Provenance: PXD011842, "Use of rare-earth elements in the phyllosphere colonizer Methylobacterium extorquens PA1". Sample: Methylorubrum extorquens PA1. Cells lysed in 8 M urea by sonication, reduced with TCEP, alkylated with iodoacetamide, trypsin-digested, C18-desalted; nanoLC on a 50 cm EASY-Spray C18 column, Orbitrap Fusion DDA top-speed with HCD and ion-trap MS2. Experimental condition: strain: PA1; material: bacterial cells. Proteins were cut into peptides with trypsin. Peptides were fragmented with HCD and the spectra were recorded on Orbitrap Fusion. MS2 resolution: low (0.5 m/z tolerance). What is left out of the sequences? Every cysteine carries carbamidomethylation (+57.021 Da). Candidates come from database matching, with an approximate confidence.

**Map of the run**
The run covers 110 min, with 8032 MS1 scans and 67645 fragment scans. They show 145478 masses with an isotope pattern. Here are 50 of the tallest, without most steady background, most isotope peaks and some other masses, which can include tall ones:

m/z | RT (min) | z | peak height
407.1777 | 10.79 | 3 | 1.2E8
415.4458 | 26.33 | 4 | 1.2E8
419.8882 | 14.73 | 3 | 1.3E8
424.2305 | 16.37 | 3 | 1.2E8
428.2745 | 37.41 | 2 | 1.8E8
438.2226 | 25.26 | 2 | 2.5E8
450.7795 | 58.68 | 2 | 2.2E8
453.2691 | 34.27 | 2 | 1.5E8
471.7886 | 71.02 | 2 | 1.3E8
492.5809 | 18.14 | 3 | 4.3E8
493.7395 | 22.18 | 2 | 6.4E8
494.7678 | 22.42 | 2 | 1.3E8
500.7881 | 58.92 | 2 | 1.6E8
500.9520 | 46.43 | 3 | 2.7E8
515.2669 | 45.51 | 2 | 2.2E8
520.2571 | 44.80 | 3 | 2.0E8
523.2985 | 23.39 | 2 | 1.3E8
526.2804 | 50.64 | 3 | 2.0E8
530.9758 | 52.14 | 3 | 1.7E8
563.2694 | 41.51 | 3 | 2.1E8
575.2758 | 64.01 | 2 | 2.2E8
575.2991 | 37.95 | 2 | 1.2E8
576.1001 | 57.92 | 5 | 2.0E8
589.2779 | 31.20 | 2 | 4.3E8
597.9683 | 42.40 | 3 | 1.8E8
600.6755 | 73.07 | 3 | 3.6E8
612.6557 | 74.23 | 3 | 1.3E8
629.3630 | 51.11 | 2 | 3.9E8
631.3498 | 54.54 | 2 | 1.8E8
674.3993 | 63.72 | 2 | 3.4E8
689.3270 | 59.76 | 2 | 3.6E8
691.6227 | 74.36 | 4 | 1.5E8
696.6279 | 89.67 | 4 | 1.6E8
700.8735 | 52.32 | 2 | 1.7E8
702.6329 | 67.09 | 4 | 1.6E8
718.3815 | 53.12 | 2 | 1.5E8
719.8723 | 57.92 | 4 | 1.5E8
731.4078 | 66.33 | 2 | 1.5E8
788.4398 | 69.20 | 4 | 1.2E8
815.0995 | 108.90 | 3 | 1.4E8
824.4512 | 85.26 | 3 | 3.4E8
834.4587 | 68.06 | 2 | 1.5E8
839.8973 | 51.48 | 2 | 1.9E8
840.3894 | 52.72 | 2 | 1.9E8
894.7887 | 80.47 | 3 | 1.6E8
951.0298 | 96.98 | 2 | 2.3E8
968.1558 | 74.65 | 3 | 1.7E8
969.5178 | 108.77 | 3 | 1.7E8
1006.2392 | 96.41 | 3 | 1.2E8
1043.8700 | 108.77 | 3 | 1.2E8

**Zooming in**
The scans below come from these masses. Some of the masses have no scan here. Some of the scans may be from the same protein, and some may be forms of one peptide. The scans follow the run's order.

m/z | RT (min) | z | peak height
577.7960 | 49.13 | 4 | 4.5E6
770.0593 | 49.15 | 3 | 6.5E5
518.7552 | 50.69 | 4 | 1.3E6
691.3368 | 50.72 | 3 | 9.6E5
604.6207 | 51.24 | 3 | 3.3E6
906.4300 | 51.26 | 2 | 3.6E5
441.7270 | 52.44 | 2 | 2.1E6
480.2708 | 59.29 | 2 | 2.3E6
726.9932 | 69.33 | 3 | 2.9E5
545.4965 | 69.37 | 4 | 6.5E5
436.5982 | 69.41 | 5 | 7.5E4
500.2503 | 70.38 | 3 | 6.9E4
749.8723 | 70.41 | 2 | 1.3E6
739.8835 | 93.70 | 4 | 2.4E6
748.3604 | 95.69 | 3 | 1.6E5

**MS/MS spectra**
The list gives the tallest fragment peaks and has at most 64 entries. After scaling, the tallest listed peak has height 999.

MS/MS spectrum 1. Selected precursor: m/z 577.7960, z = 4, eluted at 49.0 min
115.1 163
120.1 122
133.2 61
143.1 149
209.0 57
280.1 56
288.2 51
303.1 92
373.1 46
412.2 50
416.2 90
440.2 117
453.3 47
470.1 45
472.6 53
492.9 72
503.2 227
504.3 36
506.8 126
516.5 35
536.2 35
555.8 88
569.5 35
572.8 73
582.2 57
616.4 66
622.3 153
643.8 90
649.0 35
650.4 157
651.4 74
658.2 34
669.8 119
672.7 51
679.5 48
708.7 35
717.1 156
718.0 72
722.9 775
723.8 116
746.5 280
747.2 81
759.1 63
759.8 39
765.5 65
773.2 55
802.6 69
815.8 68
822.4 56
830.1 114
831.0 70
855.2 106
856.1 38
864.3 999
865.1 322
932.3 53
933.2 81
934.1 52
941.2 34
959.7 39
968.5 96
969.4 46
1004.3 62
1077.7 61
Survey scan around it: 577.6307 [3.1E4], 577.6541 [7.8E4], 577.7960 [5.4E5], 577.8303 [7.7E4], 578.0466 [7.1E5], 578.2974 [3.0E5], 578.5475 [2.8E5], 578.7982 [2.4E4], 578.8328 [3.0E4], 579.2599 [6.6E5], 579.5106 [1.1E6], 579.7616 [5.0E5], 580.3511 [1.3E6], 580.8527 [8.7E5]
Candidate: AACAAHPGIRPALAEGDFSQLR
Match probability: 99%
Protein: Metal-dependent carboxypeptidase (KEC54_01125, A0AAX3WHS1, Methylorubrum extorquens)
Fragment assignments:
m/z 115.1: a2
m/z 120.1: immonium F
m/z 143.1: b2
m/z 288.2: y2
m/z 303.1: b3
m/z 416.2: y3
m/z 503.2: y4
m/z 504.3: y4 M+1
m/z 582.2: b6
m/z 622.3: y17^3
m/z 650.4: y5
m/z 651.4: y5 M+1
m/z 679.5: b14^2
m/z 722.9: y20^3
m/z 746.5: y21^3
m/z 822.4: y7
m/z 830.1: b17^2
m/z 864.3: y16^2
m/z 968.5: y18^2

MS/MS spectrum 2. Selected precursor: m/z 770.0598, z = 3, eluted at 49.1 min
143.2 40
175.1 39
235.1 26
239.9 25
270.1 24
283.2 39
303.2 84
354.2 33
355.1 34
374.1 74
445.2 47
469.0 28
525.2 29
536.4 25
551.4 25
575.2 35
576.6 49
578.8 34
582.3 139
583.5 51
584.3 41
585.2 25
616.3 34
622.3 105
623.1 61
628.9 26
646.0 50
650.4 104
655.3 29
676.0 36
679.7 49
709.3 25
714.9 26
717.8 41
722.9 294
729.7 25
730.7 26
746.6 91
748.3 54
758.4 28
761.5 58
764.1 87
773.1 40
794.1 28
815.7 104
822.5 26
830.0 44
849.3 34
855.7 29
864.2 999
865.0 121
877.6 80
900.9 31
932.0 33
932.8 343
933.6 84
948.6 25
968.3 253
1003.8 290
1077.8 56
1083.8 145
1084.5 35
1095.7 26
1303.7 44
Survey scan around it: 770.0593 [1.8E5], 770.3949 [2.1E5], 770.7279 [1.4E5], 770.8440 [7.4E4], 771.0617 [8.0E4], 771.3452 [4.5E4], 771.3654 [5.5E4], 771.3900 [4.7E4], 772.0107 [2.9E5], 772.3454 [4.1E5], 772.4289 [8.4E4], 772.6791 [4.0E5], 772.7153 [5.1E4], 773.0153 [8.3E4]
Same neutral mass as scan 1, in a different charge state and at about the same time. The peaks in common include scan 1's b17^2, y5, y7, y16^2, y17^3, y18^2, y20^3 and y21^3.
Candidate: AACAAHPGIRPALAEGDFSQLR
Match probability: 99%
Protein: Metal-dependent carboxypeptidase (KEC54_01125, A0AAX3WHS1, Methylorubrum extorquens)
Fragment assignments:
m/z 143.2: b2
m/z 175.1: y1
m/z 303.2: b3
m/z 374.1: b4
m/z 445.2: b5
m/z 582.3: b6
m/z 583.5: b6 M+1
m/z 622.3: y17^3
m/z 650.4: y5
m/z 722.9: y20^3
m/z 746.6: y21^3
m/z 815.7: y15^2
m/z 822.5: y7
m/z 830.0: b17^2
m/z 864.2: y16^2
m/z 932.8: y17^2
m/z 968.3: y18^2
m/z 1003.8: y19^2
m/z 1083.8: y20^2
m/z 1303.7: y12

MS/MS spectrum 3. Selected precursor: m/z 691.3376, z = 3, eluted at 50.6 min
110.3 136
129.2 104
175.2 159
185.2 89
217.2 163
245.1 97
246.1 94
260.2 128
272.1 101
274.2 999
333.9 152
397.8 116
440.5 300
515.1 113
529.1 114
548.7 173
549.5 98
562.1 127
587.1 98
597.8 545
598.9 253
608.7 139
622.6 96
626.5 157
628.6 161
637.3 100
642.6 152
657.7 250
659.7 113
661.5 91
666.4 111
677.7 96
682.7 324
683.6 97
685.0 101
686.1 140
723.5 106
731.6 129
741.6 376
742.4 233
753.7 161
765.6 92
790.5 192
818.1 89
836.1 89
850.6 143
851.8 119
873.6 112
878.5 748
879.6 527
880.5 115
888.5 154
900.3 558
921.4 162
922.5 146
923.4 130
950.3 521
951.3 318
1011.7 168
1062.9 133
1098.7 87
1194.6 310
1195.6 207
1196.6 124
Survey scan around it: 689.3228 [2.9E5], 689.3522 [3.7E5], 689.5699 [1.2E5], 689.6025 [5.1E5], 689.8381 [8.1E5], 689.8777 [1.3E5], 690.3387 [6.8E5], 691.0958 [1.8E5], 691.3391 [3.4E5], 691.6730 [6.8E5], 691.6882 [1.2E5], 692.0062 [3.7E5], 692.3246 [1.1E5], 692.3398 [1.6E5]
Candidate: GRLDVSLHPFCGGATDDVR
Match probability: 98%
Protein: Metal-dependent carboxypeptidase (KEC54_01125, A0AAX3WHS1, Methylorubrum extorquens)
Fragment assignments:
m/z 110.3: immonium H
m/z 175.2: y1
m/z 274.2: y2
m/z 562.1: b10^2 or b16^3
m/z 597.8: y11^2
m/z 628.6: b6
m/z 661.5: b12-H2O^2
m/z 666.4: y12^2
m/z 741.6: b7
m/z 790.5: y8
m/z 873.6: y16^2
m/z 878.5: b8
m/z 879.6: b8 M+1
m/z 900.3: b17^2
m/z 950.3: y9
m/z 951.3: y9 M+1
m/z 1194.6: y11
m/z 1195.6: y11 M+1

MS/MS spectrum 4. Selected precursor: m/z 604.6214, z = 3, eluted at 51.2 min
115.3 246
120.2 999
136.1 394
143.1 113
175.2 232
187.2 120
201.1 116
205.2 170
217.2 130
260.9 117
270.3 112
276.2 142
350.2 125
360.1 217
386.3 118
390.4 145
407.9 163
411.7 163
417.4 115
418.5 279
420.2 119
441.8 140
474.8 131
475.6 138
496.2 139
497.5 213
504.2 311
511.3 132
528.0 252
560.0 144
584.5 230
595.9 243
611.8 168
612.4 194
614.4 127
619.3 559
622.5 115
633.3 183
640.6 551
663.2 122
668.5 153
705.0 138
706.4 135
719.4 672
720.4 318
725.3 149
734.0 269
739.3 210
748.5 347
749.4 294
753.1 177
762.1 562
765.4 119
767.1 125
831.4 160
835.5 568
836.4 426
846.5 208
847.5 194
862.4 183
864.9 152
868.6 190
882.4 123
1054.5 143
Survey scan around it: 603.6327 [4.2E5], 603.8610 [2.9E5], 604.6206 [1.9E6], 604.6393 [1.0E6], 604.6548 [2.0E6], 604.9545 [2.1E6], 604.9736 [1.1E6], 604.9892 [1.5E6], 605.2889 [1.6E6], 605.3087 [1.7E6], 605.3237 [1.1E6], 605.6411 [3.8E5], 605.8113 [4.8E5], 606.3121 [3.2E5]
Candidate: AAFGGEGPAWEAENLHR
Match probability: 99%
Protein: Metal-dependent carboxypeptidase (KEC54_01125, A0AAX3WHS1, Methylorubrum extorquens)
Fragment assignments:
m/z 120.2: immonium F
m/z 143.1: b2
m/z 175.2: y1
m/z 270.3: y4^2
m/z 386.3: b5-H2O
m/z 528.0: y8^2
m/z 611.8: y10^2
m/z 640.6: y11^2
m/z 668.5: y5
m/z 705.0: y12^2
m/z 739.3: y6
m/z 762.1: y14^2
m/z 835.5: y15^2
m/z 868.6: y7
m/z 1054.5: y8

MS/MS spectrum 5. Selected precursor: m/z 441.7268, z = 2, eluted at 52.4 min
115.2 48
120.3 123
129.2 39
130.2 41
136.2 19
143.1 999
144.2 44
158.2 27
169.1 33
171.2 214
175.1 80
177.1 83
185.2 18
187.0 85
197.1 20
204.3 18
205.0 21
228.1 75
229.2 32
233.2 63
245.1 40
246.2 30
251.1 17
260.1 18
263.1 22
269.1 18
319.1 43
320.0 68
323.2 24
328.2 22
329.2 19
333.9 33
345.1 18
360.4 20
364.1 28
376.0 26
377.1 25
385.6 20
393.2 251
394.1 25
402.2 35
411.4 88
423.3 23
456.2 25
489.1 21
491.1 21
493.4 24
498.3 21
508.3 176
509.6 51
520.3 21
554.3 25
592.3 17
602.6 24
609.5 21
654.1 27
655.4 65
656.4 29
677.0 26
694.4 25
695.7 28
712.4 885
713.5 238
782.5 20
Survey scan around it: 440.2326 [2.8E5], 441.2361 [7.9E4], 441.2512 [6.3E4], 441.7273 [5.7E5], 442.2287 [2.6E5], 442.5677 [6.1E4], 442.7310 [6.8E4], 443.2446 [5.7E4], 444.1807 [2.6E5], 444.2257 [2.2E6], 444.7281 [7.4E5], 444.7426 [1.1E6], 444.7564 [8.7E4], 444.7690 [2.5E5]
Candidate: AVGFDFAR
Match probability: 99%
Protein: Metal-dependent carboxypeptidase (KEC54_01125, A0AAX3WHS1, Methylorubrum extorquens)
Fragment assignments:
m/z 120.3: immonium F
m/z 143.1: a2
m/z 158.2: y1-NH3
m/z 171.2: b2
m/z 175.1: y1
m/z 393.2: y3
m/z 394.1: y3 M+1
m/z 508.3: y4
m/z 655.4: y5
m/z 656.4: y5 M+1
m/z 694.4: y6-H2O
m/z 712.4: y6
m/z 713.5: y6 M+1

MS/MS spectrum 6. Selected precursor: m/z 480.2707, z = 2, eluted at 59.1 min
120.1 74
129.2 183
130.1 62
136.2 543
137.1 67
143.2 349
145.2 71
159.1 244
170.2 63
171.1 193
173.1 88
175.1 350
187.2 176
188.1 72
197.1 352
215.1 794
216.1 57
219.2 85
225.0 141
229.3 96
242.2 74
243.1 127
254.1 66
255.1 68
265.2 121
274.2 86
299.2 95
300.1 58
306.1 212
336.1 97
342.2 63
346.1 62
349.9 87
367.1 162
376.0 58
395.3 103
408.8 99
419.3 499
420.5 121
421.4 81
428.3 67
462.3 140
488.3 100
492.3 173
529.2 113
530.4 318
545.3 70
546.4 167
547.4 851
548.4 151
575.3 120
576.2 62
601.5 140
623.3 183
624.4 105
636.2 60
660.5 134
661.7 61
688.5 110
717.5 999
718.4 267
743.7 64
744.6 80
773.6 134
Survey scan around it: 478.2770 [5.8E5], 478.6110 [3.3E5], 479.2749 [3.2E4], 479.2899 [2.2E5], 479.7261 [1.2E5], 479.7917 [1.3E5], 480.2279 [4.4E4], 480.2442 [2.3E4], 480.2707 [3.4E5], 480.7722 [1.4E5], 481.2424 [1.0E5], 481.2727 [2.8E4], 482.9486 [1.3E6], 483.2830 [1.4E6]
Candidate: EIGLQLMR
Match probability: 99%
Protein: Metal-dependent carboxypeptidase (KEC54_01125, A0AAX3WHS1, Methylorubrum extorquens)
Fragment assignments:
m/z 175.1: y1
m/z 215.1: a2
m/z 243.1: b2
m/z 274.2: y4^2
m/z 306.1: y2
m/z 395.3: b4-H2O
m/z 419.3: y3
m/z 547.4: y4
m/z 548.4: y4 M+1
m/z 660.5: y5
m/z 661.7: y5 M+1
m/z 717.5: y6
m/z 718.4: y6 M+1

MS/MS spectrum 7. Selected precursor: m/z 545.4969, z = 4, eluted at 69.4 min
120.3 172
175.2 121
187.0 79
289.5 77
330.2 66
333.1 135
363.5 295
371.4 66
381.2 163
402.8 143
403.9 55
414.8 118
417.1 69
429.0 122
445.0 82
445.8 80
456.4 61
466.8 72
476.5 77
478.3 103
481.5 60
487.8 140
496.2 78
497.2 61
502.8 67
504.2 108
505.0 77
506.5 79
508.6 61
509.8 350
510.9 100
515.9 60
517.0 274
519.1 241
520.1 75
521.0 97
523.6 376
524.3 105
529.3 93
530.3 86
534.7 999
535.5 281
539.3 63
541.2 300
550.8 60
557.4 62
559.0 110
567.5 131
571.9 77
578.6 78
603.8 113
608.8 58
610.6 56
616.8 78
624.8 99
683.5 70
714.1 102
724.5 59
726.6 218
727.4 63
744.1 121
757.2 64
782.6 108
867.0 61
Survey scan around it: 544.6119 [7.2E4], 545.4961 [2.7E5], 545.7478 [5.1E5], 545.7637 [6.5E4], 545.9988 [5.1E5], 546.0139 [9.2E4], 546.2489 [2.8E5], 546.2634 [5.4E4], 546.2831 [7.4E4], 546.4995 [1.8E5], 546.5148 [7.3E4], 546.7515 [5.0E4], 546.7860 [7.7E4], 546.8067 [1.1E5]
Candidate: QM[Oxidation]YAGASEYDRM[Oxidation]EAVRNR
Match probability: 95%
Protein: Uncharacterized protein (Mchl_5716, B7L3M2, Methylorubrum extorquens)
Fragment assignments:
m/z 175.2: y1
m/z 445.0: y3
m/z 541.2: p-H2O^4
m/z 744.1: y6
m/z 782.6: b13^2

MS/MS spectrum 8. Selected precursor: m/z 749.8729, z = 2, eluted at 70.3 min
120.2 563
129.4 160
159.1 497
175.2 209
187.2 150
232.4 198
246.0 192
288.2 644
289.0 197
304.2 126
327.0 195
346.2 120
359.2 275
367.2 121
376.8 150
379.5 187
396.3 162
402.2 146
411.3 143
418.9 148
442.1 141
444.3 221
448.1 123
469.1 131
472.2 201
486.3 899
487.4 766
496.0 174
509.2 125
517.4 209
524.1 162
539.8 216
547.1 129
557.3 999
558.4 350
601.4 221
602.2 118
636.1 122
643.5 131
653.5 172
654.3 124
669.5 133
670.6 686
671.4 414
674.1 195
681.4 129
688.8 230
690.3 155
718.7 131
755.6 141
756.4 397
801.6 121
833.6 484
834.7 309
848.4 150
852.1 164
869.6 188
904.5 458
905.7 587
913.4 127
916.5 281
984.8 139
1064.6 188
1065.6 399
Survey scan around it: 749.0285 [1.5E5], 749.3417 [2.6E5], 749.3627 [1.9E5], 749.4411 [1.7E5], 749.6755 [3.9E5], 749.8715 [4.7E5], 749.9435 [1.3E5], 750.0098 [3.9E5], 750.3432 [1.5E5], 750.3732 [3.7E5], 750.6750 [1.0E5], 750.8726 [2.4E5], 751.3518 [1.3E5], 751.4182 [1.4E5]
Candidate: SAEFCAYLAPTLR
Match probability: 99%
Protein: Metal-dependent carboxypeptidase (KEC54_01125, A0AAX3WHS1, Methylorubrum extorquens)
Fragment assignments:
m/z 120.2: immonium F
m/z 159.1: b2
m/z 175.2: y1
m/z 288.2: b3 or y2
m/z 486.3: y4
m/z 557.3: y5
m/z 558.4: y5 M+1
m/z 653.5: y6-NH3
m/z 670.6: y6
m/z 833.6: y7
m/z 834.7: y7 M+1
m/z 904.5: y8
m/z 1064.6: y9

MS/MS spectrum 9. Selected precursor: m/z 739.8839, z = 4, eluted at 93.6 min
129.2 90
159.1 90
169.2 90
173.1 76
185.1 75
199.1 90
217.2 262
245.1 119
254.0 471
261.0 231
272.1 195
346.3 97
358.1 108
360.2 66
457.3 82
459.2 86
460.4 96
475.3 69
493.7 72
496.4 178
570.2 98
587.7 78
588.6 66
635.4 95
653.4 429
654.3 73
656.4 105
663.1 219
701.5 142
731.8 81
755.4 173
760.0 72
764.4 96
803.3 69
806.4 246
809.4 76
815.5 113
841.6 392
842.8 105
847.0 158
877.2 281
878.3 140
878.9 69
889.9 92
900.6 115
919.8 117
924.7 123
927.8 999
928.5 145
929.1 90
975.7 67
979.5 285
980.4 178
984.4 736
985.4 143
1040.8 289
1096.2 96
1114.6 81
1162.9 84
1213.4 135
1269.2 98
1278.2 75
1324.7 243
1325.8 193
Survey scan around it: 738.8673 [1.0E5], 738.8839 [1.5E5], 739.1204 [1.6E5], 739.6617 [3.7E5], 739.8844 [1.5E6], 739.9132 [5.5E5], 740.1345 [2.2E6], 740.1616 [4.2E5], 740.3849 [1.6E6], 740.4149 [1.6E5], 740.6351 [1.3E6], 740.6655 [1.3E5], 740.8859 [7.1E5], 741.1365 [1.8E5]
Candidate: ASLMETDELLTAATGKPLGADDFLAHLR
Match probability: 99%
Protein: Metal-dependent carboxypeptidase (KEC54_01125, A0AAX3WHS1, Methylorubrum extorquens)
Fragment assignments:
m/z 159.1: b2
m/z 254.0: b3-H2O
m/z 272.1: b3
m/z 493.7: y8^2
m/z 496.4: y4
m/z 656.4: y19^3
m/z 663.1: y12^2
m/z 755.4: y14^2
m/z 806.4: y15^2
m/z 809.4: y23^3
m/z 841.6: y16^2
m/z 877.2: b8 or y17^2
m/z 927.8: y18^2
m/z 984.4: y19^2
m/z 1040.8: y20^2
m/z 1096.2: y21-H2O^2
m/z 1114.6: y10
m/z 1162.9: y22^2
m/z 1213.4: y23^2
m/z 1324.7: y12
m/z 1325.8: y12 M+1

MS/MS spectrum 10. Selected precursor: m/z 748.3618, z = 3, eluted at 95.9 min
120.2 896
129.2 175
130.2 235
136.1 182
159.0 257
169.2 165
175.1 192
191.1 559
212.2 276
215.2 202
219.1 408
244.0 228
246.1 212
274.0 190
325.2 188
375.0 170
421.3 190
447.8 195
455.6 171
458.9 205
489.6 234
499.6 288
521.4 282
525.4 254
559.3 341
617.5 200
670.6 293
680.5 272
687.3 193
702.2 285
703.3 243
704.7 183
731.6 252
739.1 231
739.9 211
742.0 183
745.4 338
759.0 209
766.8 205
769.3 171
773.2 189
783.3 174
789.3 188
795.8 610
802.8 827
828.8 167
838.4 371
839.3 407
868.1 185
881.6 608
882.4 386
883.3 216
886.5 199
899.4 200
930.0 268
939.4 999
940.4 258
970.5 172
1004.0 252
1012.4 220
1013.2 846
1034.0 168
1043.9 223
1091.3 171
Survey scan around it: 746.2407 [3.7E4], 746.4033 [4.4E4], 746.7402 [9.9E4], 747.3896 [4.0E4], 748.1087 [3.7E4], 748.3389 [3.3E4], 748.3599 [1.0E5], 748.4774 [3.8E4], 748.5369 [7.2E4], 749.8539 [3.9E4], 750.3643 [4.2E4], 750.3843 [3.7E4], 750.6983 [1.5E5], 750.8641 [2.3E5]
Candidate: unidentified

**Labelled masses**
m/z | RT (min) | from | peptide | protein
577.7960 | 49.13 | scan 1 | AACAAHPGIRPALAEGDFSQLR | Metal-dependent carboxypeptidase (A0AAX3WHS1)
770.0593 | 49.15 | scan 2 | AACAAHPGIRPALAEGDFSQLR | Metal-dependent carboxypeptidase (A0AAX3WHS1)
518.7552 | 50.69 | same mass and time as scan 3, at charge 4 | GRLDVSLHPFCGGATDDVR | Metal-dependent carboxypeptidase (A0AAX3WHS1)
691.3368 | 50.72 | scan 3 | GRLDVSLHPFCGGATDDVR | Metal-dependent carboxypeptidase (A0AAX3WHS1)
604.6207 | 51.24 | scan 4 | AAFGGEGPAWEAENLHR | Metal-dependent carboxypeptidase (A0AAX3WHS1)
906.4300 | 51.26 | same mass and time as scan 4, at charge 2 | AAFGGEGPAWEAENLHR | Metal-dependent carboxypeptidase (A0AAX3WHS1)
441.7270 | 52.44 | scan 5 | AVGFDFAR | Metal-dependent carboxypeptidase (A0AAX3WHS1)
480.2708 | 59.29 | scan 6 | EIGLQLMR | Metal-dependent carboxypeptidase (A0AAX3WHS1)
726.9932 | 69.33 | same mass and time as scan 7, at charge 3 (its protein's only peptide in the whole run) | QM[Oxidation]YAGASEYDRM[Oxidation]EAVRNR | Uncharacterized protein (B7L3M2) (rests on one peptide)
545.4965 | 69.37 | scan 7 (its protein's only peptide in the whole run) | QM[Oxidation]YAGASEYDRM[Oxidation]EAVRNR | Uncharacterized protein (B7L3M2) (rests on one peptide)
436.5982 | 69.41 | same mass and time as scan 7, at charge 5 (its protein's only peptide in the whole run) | QM[Oxidation]YAGASEYDRM[Oxidation]EAVRNR | Uncharacterized protein (B7L3M2) (rests on one peptide)
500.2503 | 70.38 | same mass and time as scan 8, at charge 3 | SAEFCAYLAPTLR | Metal-dependent carboxypeptidase (A0AAX3WHS1)
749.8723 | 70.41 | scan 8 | SAEFCAYLAPTLR | Metal-dependent carboxypeptidase (A0AAX3WHS1)
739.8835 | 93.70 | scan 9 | ASLMETDELLTAATGKPLGADDFLAHLR | Metal-dependent carboxypeptidase (A0AAX3WHS1)
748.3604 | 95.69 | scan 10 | unknown | -

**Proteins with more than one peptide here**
- Scans 1, 2, 3, 4, 5, 6, 8 and 9: 7 peptides of Metal-dependent carboxypeptidase (KEC54_01125, A0AAX3WHS1, Methylorubrum extorquens). These scans cover residues 210-244, 306-335, 431-452 and 463-490 of its 497 residues.